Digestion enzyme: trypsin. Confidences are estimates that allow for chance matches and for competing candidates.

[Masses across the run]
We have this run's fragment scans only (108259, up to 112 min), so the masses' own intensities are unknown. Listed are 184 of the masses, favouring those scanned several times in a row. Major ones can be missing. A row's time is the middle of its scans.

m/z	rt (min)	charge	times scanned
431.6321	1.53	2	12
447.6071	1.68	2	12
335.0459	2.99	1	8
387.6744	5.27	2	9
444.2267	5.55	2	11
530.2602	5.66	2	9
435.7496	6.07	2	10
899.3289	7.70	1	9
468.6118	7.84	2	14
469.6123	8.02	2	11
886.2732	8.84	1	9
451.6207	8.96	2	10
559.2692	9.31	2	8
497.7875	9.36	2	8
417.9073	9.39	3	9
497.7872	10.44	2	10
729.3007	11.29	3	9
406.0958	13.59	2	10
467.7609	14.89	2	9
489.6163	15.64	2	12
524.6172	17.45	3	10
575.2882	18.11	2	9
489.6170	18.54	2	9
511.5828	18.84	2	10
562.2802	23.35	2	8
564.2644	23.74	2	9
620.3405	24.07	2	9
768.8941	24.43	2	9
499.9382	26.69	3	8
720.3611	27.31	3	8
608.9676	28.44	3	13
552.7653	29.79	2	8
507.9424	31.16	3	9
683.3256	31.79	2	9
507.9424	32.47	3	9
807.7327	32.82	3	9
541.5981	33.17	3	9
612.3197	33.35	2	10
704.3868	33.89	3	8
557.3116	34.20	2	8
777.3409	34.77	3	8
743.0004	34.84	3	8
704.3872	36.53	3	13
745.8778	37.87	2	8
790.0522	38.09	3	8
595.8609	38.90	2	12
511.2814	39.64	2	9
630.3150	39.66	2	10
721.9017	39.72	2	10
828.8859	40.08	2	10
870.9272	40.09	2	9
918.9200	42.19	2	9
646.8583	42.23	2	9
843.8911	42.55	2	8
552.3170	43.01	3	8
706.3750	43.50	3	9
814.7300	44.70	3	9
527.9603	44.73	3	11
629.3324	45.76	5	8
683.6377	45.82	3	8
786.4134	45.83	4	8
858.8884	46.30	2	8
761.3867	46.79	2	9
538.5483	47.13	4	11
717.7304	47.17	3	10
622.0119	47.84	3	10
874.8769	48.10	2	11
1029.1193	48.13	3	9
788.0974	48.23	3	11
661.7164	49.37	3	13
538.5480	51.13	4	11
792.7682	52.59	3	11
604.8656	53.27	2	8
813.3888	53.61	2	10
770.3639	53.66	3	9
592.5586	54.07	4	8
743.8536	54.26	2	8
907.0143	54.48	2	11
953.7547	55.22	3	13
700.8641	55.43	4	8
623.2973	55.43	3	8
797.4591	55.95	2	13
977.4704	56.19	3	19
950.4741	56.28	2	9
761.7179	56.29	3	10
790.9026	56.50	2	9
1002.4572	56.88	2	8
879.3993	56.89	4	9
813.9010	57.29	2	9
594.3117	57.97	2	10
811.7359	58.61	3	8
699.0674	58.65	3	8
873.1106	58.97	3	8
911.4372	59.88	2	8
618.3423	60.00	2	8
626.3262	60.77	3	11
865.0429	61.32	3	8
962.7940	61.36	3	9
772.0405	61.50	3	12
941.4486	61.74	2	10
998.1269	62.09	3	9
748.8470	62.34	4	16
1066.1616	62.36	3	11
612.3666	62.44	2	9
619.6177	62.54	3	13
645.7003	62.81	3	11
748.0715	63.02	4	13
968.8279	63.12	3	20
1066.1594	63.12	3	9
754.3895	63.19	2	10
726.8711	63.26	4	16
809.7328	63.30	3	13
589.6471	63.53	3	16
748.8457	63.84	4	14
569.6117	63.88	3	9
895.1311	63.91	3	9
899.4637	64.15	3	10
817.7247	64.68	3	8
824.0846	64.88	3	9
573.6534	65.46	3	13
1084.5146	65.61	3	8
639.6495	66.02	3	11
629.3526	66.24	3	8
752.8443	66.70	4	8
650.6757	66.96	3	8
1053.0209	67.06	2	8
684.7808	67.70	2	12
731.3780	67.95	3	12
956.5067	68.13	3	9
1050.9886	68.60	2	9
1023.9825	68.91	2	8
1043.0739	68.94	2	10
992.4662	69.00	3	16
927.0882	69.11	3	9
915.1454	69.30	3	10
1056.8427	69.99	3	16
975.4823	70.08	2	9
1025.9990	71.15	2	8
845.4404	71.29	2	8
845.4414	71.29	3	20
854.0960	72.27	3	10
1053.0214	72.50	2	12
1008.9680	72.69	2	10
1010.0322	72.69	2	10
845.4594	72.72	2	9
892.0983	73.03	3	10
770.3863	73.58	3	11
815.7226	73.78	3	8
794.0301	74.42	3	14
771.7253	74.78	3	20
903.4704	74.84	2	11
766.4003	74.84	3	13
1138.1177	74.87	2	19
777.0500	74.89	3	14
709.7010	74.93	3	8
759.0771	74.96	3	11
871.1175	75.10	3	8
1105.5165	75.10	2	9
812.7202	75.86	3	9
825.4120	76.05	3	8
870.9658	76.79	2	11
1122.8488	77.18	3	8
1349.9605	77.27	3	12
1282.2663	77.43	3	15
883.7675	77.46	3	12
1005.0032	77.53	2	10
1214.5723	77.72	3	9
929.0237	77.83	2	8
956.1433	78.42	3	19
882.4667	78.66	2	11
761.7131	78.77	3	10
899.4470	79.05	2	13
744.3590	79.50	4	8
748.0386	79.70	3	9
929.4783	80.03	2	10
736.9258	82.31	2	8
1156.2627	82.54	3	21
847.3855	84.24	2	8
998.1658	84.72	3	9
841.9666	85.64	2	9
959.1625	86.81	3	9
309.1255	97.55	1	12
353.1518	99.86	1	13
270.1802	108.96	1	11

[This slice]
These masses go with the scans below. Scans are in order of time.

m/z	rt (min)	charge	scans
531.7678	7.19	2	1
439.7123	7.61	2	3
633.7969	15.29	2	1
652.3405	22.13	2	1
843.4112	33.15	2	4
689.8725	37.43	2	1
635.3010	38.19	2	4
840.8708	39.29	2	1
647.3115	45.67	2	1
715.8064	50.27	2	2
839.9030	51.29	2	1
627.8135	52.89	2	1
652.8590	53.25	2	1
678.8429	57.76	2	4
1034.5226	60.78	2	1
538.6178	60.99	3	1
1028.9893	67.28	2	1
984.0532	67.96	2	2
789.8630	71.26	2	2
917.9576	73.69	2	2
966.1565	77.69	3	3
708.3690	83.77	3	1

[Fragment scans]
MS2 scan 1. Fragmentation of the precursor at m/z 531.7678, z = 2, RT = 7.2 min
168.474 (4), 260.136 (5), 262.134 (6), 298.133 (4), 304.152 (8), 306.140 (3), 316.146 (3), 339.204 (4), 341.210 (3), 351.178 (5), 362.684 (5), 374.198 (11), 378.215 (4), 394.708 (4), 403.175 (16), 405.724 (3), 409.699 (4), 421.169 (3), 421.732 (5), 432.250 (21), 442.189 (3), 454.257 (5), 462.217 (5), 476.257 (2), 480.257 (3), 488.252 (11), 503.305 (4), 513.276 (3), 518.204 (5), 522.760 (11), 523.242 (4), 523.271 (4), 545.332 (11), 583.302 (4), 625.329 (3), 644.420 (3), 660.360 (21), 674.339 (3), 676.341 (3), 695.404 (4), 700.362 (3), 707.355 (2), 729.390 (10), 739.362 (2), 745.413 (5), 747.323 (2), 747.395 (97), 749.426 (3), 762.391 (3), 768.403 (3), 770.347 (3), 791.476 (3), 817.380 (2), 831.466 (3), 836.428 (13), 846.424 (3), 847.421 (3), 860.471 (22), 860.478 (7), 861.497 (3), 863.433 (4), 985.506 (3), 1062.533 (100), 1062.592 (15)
Peaks accounted for:
304.152	y2
432.250	y3
545.332	y4
660.360	y5
747.395	y6
374.198	y6(2+)
860.478	y7
488.252	y8(2+)
316.146	b3
403.175	b4
518.204	b5
729.390	y6-H2O
421.732	y7-H2O(2+)
298.133	b3-H2O
522.760	precursor-H2O(2+)
1062.533	precursor
Leading candidate: SDISDLKER
Est. probability: 0.99
Lower-ranked matches: nothing close

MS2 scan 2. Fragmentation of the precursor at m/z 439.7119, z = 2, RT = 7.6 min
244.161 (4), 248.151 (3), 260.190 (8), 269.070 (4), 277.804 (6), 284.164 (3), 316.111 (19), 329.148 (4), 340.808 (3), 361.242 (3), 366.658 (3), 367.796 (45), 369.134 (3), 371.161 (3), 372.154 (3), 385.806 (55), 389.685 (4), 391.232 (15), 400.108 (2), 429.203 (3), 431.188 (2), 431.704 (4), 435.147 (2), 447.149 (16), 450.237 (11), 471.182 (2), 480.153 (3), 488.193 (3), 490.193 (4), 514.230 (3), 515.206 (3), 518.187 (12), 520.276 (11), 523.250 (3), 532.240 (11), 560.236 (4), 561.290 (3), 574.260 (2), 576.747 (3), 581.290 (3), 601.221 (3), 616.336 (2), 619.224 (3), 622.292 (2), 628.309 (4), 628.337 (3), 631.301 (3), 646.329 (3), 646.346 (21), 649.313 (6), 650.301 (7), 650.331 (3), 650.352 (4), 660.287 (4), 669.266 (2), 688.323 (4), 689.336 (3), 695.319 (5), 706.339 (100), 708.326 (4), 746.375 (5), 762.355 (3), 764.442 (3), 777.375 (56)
Peaks accounted for:
260.190	y2
391.232	y3
520.276	y4
649.313	y5
706.339	y6
777.375	y7
488.193	b5
619.224	b6
631.301	y5-H2O
688.323	y6-H2O
601.221	b6-H2O
316.111	int. GEE
447.149	int. GEEM
Leading candidate: TAGEEMIK
Est. probability: 0.90
Lower-ranked matches: nothing close

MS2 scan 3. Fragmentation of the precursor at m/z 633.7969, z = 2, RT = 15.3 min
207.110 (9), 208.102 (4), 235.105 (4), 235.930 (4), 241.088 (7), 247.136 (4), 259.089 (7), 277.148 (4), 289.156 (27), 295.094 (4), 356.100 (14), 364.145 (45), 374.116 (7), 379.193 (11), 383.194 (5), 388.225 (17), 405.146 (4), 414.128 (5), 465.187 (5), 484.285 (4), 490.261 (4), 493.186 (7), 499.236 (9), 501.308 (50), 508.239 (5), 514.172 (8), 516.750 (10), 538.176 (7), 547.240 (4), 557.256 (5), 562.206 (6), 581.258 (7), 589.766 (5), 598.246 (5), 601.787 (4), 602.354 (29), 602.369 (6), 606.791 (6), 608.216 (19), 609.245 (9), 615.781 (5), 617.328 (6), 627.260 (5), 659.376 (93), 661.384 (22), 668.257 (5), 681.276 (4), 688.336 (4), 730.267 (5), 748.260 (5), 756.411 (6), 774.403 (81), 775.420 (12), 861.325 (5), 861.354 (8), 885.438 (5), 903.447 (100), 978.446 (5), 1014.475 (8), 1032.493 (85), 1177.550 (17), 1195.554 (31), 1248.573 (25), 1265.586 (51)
Peaks accounted for:
289.156	y2
388.225	y3
501.308	y4
602.369	y5
659.376	y6
774.403	y7
903.447	y8
1032.493	y9
516.750	y9(2+)
1195.554	y10
235.105	b2
364.145	b3
493.186	b4
608.216	b5
978.446	b9
484.285	y4-NH3
756.411	y7-H2O
379.193	y7-NH3(2+)
885.438	y8-H2O
1014.475	y9-H2O
508.239	y9-NH3(2+)
1177.550	y10-H2O
589.766	y10-NH3(2+)
748.260	b7-H2O
861.354	b8-H2O
207.110	a2
259.089	int. EE
374.116	int. EED
Leading candidate: AYEEDGTLVNR
Est. probability: 0.99
Lower-ranked matches: nothing close

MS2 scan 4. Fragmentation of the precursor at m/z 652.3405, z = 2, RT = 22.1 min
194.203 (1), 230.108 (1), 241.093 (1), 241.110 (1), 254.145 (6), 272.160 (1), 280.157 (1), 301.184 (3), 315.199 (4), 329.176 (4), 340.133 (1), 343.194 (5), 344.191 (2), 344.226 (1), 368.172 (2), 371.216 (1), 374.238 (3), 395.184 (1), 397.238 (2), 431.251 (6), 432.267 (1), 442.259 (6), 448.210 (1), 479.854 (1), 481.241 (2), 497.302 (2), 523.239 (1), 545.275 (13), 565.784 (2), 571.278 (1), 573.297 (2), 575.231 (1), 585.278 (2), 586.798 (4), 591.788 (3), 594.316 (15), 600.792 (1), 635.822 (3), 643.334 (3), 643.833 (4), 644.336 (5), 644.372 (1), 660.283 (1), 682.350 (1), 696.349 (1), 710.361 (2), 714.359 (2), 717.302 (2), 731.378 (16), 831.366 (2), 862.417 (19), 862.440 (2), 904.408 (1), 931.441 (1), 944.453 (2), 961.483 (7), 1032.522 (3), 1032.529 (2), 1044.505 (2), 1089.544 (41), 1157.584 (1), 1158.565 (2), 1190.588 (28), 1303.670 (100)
Peaks accounted for:
374.238	y3
431.251	y4
594.316	y5
731.378	y6
862.417	y7
961.483	y8
481.241	y8(2+)
1032.529	y9
1089.544	y10
545.275	y10(2+)
1190.588	y11
272.160	b3
343.194	b4
442.259	b5
573.297	b6
710.361	b7
1044.505	b10
1157.584	b11
714.359	y6-NH3
944.453	y8-NH3
586.798	y11-H2O(2+)
254.145	b3-H2O
315.199	a4
643.334	precursor-H2O(2+)
643.833	precursor-NH3(2+)
1303.670	precursor
368.172	int. VMH
644.336	precursor-NH3(2+) 13C
Leading candidate: LTGAVMHYGNLK
Est. probability: 0.99
Lower-ranked matches: nothing close

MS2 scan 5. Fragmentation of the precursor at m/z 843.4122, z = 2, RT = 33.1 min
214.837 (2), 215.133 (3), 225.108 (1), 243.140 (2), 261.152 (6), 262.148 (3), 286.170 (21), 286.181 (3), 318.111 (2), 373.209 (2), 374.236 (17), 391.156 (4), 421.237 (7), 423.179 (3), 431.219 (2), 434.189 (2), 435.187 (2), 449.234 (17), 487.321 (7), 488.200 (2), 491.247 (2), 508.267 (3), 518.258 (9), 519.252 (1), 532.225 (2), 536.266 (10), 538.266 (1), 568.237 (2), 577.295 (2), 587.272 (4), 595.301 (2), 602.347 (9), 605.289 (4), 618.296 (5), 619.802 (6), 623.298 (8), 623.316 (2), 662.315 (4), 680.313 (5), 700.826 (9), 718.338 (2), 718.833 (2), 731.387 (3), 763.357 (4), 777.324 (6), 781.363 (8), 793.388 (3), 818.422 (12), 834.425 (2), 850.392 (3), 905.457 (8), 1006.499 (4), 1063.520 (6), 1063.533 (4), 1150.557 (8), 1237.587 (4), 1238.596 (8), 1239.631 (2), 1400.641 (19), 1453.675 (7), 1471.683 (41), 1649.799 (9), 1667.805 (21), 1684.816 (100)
Peaks accounted for:
262.148	y2
850.392	y7
1006.499	y8
1063.533	y9
1150.557	y10
536.266	b5
623.298	b6
680.313	b7
662.315	b12(2+)
518.258	b5-H2O
605.289	b6-H2O
818.422	b8-H2O
508.267	a5
595.301	a6
Leading candidate: HMGLPSGREAWTTSR
Est. probability: 0.45
Lower-ranked matches: nothing close

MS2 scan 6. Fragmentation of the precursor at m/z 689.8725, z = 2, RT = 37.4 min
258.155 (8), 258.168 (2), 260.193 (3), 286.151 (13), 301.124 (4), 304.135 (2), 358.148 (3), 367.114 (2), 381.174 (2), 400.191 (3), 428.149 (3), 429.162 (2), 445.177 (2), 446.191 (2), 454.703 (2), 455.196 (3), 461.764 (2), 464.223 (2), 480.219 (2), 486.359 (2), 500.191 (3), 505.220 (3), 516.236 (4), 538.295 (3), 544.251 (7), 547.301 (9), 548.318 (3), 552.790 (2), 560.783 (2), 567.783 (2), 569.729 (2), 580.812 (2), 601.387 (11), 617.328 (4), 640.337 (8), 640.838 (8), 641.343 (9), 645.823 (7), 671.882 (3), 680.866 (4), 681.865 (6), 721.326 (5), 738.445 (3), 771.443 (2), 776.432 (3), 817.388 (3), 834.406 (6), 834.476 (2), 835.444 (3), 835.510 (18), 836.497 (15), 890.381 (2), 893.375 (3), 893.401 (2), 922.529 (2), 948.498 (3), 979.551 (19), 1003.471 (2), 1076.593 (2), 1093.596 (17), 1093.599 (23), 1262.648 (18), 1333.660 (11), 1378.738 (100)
Peaks accounted for:
260.193	y2
486.359	y4
601.387	y5
738.445	y6
835.510	y7
922.529	y8
461.764	y8(2+)
979.551	y9
1093.599	y10
547.301	y10(2+)
640.337	y11(2+)
286.151	b2
400.191	b3
544.251	b5
893.401	b8
1076.593	y10-NH3
538.295	y10-H2O(2+)
1262.648	y11-NH3
381.174	b7-NH3(2+)
258.155	a2
680.866	precursor-H2O(2+)
1378.738	precursor
358.148	int. WNG
445.177	int. WNGS
640.838	y11(2+) 13C
641.343	y11(2+) 13C2
Leading candidate: VWNGSPHDLLIK
Est. probability: 0.99
Lower-ranked matches: nothing close

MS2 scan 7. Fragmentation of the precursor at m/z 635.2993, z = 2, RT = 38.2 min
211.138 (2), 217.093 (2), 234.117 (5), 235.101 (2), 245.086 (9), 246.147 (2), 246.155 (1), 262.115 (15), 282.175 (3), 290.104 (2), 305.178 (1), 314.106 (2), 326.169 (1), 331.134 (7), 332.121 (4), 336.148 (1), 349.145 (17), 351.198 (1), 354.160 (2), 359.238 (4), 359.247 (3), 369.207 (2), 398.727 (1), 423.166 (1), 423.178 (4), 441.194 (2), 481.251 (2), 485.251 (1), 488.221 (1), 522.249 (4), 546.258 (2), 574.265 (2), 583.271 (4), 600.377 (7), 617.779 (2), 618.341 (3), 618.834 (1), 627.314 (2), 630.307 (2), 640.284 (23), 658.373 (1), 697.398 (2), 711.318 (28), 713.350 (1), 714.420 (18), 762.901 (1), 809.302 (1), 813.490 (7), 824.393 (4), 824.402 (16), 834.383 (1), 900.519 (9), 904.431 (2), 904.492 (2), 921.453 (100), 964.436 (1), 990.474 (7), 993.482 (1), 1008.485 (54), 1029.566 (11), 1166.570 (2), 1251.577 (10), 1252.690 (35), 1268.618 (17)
Peaks accounted for:
246.155	y2
640.284	y5
711.318	y6
824.402	y7
921.453	y8
1008.485	y9
262.115	b2
349.145	b3
904.431	y8-NH3
990.474	y9-H2O
245.086	b2-NH3
331.134	b3-H2O
332.121	b3-NH3
Leading candidate: NFSPLAC(+57.02)AYAR
Est. probability: 0.99
Lower-ranked matches: nothing close
Apparently also in the isolation window: QIESVNGALALR (2+, m/z 635.85): y3 359.238, y6 600.377, y7 714.420, y8 813.490, y9 900.519, y10 1029.566

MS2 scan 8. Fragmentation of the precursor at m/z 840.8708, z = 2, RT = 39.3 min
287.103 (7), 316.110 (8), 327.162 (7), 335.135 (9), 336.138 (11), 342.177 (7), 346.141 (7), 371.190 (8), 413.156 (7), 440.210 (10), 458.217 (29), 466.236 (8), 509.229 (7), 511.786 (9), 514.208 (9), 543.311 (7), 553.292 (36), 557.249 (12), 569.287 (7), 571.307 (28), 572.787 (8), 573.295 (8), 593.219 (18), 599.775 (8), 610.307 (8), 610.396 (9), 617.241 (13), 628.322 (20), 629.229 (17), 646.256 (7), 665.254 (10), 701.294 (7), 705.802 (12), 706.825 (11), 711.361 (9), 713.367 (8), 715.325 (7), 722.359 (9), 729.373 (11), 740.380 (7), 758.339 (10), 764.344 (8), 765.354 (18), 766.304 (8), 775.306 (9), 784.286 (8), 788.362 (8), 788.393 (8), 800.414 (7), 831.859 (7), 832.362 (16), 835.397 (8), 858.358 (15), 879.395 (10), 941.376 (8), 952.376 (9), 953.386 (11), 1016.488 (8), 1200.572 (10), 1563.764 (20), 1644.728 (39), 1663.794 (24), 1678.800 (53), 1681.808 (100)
Peaks accounted for:
336.138	y3
665.254	y6
766.304	y7
952.376	y9
371.190	b4
458.217	b5
571.307	b6
628.322	b7
729.373	b8
800.414	b9
1016.488	b11
440.210	b5-H2O
553.292	b6-H2O
610.307	b7-H2O
711.361	b8-H2O
543.311	a6
831.859	precursor-H2O(2+)
832.362	precursor-NH3(2+)
Leading candidate: AAIDSLGTADTAEETTD
Est. probability: 0.99
Lower-ranked matches: nothing close

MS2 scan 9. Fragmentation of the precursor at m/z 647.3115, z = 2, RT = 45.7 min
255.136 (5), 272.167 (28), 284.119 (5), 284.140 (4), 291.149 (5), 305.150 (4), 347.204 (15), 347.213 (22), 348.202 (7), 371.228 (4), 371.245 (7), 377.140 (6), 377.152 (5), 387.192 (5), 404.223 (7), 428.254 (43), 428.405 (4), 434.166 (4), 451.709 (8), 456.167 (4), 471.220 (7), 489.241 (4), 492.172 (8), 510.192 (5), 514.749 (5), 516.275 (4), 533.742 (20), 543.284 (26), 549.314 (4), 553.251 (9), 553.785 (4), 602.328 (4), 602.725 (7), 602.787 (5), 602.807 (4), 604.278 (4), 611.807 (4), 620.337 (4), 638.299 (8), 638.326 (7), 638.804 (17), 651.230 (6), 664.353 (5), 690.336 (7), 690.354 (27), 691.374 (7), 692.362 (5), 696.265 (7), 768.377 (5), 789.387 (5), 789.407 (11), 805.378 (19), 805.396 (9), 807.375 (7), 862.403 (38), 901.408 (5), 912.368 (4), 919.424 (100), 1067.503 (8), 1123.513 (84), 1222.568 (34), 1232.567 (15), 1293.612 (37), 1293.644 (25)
Peaks accounted for:
272.167	y2
371.245	y3
428.254	y4
543.284	y5
690.354	y6
805.378	y7
862.403	y8
919.424	y9
533.742	y10(2+)
1123.513	y11
1222.568	y12
611.807	y12(2+)
489.241	b6
604.278	b7
901.408	y9-H2O
451.709	y9-NH3(2+)
553.251	y11-H2O(2+)
602.787	y12-H2O(2+)
638.299	precursor-H2O(2+)
638.804	precursor-NH3(2+)
1293.612	precursor
Leading candidate: AVGFGGDFDGVPR
Est. probability: 0.99
Lower-ranked matches: nothing close

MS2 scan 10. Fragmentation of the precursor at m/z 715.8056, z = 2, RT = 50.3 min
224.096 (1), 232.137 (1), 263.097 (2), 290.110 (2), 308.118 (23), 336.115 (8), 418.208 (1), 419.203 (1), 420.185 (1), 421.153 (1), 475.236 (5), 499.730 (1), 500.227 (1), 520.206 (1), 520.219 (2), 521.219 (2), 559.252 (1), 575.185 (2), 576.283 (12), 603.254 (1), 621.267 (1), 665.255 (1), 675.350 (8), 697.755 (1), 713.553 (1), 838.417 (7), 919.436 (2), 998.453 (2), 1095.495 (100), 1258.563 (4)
Peaks accounted for:
232.137	y2
418.208	y3
475.236	y4
576.283	y5
675.350	y6
838.417	y7
998.453	y8
499.730	y8(2+)
1095.495	y9
1258.563	y10
336.115	b2
559.252	y5-NH3
621.267	y10-NH3(2+)
575.185	b4-H2O
308.118	a2
421.153	int. YPC(+57.02)
520.219	int. PC(+57.02)YV
Leading candidate: (+57.02)-DYPC(+57.02)YVTGWGR
Est. probability: 0.85
Lower-ranked matches: nothing close

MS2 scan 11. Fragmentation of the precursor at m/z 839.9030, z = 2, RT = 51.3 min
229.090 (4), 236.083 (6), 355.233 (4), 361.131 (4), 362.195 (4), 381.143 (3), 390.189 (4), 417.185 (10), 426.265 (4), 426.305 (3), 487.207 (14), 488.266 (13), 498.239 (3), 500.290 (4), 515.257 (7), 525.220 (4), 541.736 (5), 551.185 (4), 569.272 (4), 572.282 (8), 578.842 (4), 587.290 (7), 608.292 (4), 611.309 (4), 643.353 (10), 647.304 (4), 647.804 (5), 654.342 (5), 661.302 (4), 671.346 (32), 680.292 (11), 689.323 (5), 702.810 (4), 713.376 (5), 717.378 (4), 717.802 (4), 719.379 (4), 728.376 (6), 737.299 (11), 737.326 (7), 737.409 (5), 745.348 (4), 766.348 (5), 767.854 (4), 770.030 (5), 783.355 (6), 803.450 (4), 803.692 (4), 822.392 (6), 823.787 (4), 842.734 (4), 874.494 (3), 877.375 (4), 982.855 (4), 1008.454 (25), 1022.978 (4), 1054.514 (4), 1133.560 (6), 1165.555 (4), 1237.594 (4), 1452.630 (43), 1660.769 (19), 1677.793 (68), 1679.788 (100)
Peaks accounted for:
680.292	y5
737.299	y6
1008.454	y9
1452.630	y14
783.355	y15(2+)
515.257	b5
572.282	b6
671.346	b7
728.376	b8
417.185	y3-H2O
717.802	y14-H2O(2+)
643.353	a7
Leading candidate: LLC(+57.02)GAGVGITGNMMER
Est. probability: 0.99
Lower-ranked matches: nothing close

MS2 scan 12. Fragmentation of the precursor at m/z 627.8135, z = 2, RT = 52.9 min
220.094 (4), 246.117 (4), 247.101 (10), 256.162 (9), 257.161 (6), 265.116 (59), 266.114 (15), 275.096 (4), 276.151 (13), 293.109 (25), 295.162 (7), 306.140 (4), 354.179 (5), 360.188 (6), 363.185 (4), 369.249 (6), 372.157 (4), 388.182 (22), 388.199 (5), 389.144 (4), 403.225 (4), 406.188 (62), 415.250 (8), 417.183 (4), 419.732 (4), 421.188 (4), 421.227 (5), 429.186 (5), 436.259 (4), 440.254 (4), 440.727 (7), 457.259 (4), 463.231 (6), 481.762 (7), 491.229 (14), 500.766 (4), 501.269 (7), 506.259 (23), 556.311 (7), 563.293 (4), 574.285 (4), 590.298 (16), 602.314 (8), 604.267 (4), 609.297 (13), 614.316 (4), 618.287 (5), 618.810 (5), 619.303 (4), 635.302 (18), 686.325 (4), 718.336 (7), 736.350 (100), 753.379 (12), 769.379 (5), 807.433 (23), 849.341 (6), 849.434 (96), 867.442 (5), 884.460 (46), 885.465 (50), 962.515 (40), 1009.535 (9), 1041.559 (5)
Peaks accounted for:
276.151	y2
506.259	y4
635.302	y5
736.350	y6
849.434	y7
962.515	y8
481.762	y8(2+)
563.293	y9(2+)
293.109	b2
718.336	y6-H2O
275.096	b2-H2O
388.182	b3-H2O
501.269	b4-H2O
602.314	b5-H2O
265.116	a2
618.810	precursor-H2O(2+)
619.303	precursor-NH3(2+)
457.259	int. ILTE
Leading candidate: EYILTEVMEK
Est. probability: 0.99
Lower-ranked matches: nothing close

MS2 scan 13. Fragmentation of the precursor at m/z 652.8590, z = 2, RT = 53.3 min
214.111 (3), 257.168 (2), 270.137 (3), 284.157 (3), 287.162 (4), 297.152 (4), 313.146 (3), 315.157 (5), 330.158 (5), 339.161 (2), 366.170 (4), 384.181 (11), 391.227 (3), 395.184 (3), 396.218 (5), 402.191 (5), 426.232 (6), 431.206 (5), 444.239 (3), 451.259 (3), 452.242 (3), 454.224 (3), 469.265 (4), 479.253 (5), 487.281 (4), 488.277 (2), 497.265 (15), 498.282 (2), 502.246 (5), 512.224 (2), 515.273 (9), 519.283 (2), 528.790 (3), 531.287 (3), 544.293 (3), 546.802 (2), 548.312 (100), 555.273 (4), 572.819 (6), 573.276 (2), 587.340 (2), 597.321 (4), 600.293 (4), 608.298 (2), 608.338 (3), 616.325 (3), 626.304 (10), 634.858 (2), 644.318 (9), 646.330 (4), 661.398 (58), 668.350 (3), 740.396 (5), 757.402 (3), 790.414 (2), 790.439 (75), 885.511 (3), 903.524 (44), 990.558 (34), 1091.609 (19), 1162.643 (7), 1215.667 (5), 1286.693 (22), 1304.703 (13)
Peaks accounted for:
451.259	y3
548.312	y4
661.398	y5
790.439	y6
903.524	y7
990.558	y8
1091.609	y9
1162.643	y10
402.191	b5
515.273	b6
644.318	b7
757.402	b8
531.287	y4-NH3
885.511	y7-H2O
487.281	y8-NH3(2+)
572.819	y10-H2O(2+)
1215.667	y11-H2O
608.338	y11-H2O(2+)
297.152	b4-H2O
384.181	b5-H2O
497.265	b6-H2O
626.304	b7-H2O
616.325	a7
1304.703	precursor
431.206	int. TSLE
Leading candidate: AAATSLEIPLYR
Est. probability: 0.99
Lower-ranked matches: nothing close

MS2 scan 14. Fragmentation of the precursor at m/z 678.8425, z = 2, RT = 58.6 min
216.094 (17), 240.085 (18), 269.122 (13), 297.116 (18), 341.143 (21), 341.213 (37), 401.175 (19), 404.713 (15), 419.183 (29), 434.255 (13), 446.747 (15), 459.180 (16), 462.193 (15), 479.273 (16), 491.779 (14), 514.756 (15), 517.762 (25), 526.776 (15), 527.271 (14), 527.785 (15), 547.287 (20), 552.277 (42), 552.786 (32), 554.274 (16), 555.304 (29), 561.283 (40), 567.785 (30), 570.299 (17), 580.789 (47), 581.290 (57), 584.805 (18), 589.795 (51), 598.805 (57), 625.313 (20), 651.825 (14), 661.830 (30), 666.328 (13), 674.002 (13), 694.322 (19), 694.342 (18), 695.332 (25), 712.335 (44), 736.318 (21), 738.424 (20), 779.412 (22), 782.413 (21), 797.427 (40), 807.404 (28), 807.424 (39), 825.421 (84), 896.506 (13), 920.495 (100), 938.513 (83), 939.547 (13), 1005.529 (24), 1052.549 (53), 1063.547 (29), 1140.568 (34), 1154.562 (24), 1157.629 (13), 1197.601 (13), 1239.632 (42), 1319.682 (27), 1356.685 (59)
Peaks accounted for:
419.183	y5
782.413	y8
462.193	b5
712.335	b7
825.421	b8
938.513	b9
1052.549	b10
526.776	b10(2+)
570.299	b11(2+)
598.805	b12(2+)
401.175	y5-H2O
297.116	b4-H2O
694.322	b7-H2O
807.424	b8-H2O
920.495	b9-H2O
561.283	b11-H2O(2+)
589.795	b12-H2O(2+)
625.313	b13-H2O(2+)
797.427	a8
1356.685	precursor
Leading candidate: EAGGFLHLINSGAA
Est. probability: 0.99
Lower-ranked matches: nothing close

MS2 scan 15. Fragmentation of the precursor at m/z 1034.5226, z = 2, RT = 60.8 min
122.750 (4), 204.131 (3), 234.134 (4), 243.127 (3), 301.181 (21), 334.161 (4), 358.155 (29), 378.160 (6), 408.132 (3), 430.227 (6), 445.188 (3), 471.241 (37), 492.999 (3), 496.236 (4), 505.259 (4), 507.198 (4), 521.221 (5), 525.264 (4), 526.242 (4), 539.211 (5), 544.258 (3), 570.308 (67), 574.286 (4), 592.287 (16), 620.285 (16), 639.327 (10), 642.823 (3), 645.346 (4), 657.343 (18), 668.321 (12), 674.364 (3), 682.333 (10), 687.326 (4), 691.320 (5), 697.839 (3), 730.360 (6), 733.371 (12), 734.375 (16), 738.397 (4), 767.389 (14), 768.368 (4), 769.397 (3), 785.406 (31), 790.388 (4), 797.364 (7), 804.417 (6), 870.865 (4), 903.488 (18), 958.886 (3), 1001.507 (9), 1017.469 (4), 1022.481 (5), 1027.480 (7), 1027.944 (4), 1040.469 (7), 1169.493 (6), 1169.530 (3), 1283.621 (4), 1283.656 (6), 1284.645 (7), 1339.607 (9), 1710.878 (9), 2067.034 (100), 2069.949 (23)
Peaks accounted for:
204.131	y2
301.181	y3
430.227	y4
730.360	y7
1283.656	y12
1710.878	y16
358.155	b3
471.241	b4
570.308	b5
657.343	b6
785.406	b7
697.839	y13-NH3(2+)
790.388	y15-H2O(2+)
639.327	b6-H2O
767.389	b7-H2O
768.368	b7-NH3
Leading candidate: DLEIVSQPEIDVTQAEPGK
Est. probability: 0.99
Lower-ranked matches: nothing close

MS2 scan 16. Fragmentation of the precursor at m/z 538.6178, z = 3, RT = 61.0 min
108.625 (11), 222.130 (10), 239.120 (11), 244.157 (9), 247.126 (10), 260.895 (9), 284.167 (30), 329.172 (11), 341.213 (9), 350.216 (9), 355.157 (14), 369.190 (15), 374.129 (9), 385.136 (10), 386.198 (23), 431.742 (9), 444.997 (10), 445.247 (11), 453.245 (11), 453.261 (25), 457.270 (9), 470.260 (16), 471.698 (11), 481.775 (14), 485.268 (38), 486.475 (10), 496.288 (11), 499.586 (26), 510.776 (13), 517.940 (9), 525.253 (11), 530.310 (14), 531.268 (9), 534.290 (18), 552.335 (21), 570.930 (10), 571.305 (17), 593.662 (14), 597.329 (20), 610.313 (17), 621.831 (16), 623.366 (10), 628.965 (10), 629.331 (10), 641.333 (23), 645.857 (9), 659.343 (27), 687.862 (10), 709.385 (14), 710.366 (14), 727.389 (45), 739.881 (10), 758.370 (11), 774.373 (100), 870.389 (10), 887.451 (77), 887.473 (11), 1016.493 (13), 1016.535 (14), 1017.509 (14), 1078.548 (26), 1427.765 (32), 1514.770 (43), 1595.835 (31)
Peaks accounted for:
284.167	y2
530.310	y4
659.343	y5
774.373	y6
887.451	y7
1016.493	y8
621.831	y10(2+)
1514.770	y13
485.268	b5
727.389	b7
641.333	y5-H2O
355.157	b4-NH3
709.385	b7-H2O
710.366	b7-NH3
457.270	a5
341.213	int. NLL
386.198	int. GTNL
Leading candidate: VGTNLLEIDEFVHK
Est. probability: 0.99
Lower-ranked matches: nothing close

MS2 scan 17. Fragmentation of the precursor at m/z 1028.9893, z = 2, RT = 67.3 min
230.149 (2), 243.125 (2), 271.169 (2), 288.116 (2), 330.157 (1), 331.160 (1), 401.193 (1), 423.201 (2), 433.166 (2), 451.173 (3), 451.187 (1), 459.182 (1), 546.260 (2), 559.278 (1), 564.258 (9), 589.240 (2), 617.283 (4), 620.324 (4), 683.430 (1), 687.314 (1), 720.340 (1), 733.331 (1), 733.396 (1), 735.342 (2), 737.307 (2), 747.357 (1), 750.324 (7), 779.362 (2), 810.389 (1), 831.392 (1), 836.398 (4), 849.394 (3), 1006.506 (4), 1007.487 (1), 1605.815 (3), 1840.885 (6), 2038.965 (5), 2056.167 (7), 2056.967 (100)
Peaks accounted for:
620.324	y5
735.342	y6
836.398	y7
1006.506	y9
747.357	y14(2+)
1840.885	y17
288.116	b3
451.187	b4
564.258	b5
750.324	b7
849.394	b8
230.149	y2-H2O
433.166	b4-H2O
546.260	b5-H2O
617.283	b6-H2O
831.392	b8-H2O
2056.967	precursor
Leading candidate: ESAYLADVMAAVTDEDKTK
Est. probability: 0.99
Lower-ranked matches: nothing close

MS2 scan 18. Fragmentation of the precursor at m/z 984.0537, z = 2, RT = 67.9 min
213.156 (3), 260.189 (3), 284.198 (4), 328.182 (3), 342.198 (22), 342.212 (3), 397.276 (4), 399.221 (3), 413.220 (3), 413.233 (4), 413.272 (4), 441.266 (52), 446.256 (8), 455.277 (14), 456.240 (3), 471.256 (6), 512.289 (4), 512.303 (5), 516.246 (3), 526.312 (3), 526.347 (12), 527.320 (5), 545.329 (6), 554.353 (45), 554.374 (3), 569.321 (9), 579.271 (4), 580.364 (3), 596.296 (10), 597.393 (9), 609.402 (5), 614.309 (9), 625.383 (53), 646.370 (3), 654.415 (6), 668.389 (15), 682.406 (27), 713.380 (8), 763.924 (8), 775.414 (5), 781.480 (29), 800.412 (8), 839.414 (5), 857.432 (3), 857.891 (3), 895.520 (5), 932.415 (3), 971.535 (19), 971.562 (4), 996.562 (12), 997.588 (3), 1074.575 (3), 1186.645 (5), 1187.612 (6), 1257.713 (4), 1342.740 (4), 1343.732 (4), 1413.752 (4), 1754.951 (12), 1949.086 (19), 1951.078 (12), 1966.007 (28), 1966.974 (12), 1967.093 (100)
Peaks accounted for:
446.256	y4
545.329	y5
646.370	y6
775.414	y7
971.535	y9
1186.645	y11
1342.740	y13
1413.752	y14
763.924	y15(2+)
1754.951	y17
213.156	b2
342.198	b3
441.266	b4
554.353	b5
625.383	b6
682.406	b7
781.480	b8
895.520	b9
996.562	b10
527.320	y5-H2O
413.272	a4
597.393	a6
654.415	a7
1967.093	precursor
328.182	int. VEV
399.221	int. VDAI
1343.732	y13 13C
Leading candidate: LVEVIAGVNTPVETVDAIK
Est. probability: 0.99
Lower-ranked matches: nothing close

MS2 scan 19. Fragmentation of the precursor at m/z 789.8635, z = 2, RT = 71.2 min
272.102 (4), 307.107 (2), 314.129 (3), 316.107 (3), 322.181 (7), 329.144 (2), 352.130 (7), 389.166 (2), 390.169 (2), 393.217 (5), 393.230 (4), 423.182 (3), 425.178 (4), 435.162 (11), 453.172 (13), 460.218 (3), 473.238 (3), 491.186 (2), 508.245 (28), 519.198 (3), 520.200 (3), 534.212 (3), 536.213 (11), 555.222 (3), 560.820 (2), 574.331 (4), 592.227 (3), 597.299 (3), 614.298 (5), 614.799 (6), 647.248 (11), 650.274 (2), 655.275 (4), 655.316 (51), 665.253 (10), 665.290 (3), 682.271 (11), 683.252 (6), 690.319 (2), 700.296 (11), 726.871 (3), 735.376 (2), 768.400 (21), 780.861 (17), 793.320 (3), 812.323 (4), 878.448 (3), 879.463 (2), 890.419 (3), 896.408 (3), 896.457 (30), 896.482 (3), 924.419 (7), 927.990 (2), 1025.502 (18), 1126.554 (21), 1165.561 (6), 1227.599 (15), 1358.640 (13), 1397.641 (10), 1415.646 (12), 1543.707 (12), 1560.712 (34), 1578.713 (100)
Peaks accounted for:
322.181	y2
393.230	y3
508.245	y4
655.316	y5
768.400	y6
896.457	y7
1025.502	y8
1126.554	y9
1227.599	y10
614.298	y10(2+)
1358.640	y11
1415.646	y12
352.130	b3
453.172	b4
924.419	b8
878.448	y7-H2O
1397.641	y12-H2O
435.162	b4-H2O
536.213	b5-H2O
665.253	b6-H2O
793.320	b7-H2O
896.408	a8
780.861	precursor-H2O(2+)
1578.713	precursor
614.799	y10(2+) 13C
Leading candidate: YGMTTEQIFDAFR
Est. probability: 0.99
Lower-ranked matches: nothing close

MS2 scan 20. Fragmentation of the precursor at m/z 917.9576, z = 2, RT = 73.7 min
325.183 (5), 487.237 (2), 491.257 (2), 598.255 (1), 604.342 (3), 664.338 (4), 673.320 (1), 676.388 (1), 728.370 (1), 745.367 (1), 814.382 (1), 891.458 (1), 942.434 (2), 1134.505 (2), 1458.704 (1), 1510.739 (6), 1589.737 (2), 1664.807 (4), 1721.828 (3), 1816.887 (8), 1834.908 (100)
Peaks accounted for: no ion series assigned
Leading candidate: not identified

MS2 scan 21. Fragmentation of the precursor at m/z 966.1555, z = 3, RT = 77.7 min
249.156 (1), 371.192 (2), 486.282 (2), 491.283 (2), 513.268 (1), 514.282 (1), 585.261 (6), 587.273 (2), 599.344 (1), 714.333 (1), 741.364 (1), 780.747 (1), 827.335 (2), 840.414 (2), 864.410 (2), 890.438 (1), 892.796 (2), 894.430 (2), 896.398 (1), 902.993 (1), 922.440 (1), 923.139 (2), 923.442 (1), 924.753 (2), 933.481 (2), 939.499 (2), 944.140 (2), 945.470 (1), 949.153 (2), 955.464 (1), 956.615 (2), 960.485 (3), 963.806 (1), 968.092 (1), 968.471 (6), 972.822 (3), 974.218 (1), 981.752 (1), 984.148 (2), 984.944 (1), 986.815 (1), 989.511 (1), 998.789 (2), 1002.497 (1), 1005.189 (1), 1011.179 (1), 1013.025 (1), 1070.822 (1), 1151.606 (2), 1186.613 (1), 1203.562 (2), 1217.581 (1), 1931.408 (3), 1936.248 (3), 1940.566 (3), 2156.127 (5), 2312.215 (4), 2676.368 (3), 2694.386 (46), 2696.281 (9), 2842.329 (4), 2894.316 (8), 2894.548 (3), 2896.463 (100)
Peaks accounted for:
599.344	y11(2+)
2156.127	y20
2312.215	y22
2694.386	y26
585.261	b6
741.364	b8
840.414	b9
2676.368	y26-H2O
960.485	precursor-NH3(3+)
2896.463	precursor
Leading candidate: MAPEGVGVVNPAFDVTDHSLVTGIITEK
Est. probability: 0.40
Lower-ranked matches: nothing close

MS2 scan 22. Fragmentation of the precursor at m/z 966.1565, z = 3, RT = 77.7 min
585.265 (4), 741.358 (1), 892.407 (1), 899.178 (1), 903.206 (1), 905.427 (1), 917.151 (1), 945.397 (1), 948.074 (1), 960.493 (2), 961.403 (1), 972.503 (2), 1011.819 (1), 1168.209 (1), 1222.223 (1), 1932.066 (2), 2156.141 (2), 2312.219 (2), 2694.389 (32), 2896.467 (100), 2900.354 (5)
Peaks accounted for:
2156.141	y20
2312.219	y22
2694.389	y26
585.265	b6
741.358	b8
960.493	precursor-NH3(3+)
2896.467	precursor
Leading candidate: MAPEGVGVVNPAFDVTDHSLVTGIITEK
Est. probability: 0.60
Lower-ranked matches: nothing close

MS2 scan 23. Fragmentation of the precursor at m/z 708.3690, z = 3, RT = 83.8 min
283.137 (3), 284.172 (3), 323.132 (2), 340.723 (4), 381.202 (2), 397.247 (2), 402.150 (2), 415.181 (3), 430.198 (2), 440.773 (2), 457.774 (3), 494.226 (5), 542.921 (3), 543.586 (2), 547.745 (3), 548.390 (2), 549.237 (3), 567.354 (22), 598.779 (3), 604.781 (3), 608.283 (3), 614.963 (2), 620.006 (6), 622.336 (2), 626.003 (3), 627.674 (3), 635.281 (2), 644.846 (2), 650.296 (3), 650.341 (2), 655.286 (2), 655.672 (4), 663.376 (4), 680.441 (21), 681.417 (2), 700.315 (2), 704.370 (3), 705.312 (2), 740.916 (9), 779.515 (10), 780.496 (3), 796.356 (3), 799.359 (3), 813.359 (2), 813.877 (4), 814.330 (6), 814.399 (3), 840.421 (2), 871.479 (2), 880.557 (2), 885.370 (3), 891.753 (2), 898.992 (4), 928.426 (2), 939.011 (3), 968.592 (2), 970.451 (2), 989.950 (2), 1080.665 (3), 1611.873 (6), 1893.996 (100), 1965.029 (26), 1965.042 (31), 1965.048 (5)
Peaks accounted for:
284.172	y2
567.354	y5
680.441	y6
340.723	y6(2+)
779.515	y7
880.557	y8
1080.665	y10
740.916	y14(2+)
1611.873	y15
898.992	y17(2+)
1893.996	y18
1965.048	y19
700.315	b8
928.426	b10
939.011	y18-NH3(2+)
283.137	int. PGQ
Leading candidate: ASAPGQMGVEDLSTVLGLLHK
Est. probability: 0.99
Lower-ranked matches: nothing close

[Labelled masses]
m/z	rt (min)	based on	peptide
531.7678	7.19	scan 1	SDISDLKER
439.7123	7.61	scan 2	TAGEEMIK
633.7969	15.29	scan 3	AYEEDGTLVNR
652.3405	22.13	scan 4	LTGAVMHYGNLK
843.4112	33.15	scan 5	HMGLPSGREAWTTSR (only a guess)
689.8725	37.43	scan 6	VWNGSPHDLLIK
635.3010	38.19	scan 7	NFSPLAC(+57.02)AYAR
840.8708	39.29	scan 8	AAIDSLGTADTAEETTD
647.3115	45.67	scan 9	AVGFGGDFDGVPR
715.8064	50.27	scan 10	(+57.02)-DYPC(+57.02)YVTGWGR
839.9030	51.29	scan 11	LLC(+57.02)GAGVGITGNMMER
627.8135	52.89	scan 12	EYILTEVMEK
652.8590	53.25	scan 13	AAATSLEIPLYR
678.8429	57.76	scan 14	EAGGFLHLINSGAA
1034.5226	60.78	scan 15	DLEIVSQPEIDVTQAEPGK
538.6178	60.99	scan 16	VGTNLLEIDEFVHK
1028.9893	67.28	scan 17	ESAYLADVMAAVTDEDKTK
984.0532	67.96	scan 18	LVEVIAGVNTPVETVDAIK
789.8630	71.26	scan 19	YGMTTEQIFDAFR
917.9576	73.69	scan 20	unlabelled
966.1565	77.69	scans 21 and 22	MAPEGVGVVNPAFDVTDHSLVTGIITEK (uncertain)
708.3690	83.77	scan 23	ASAPGQMGVEDLSTVLGLLHK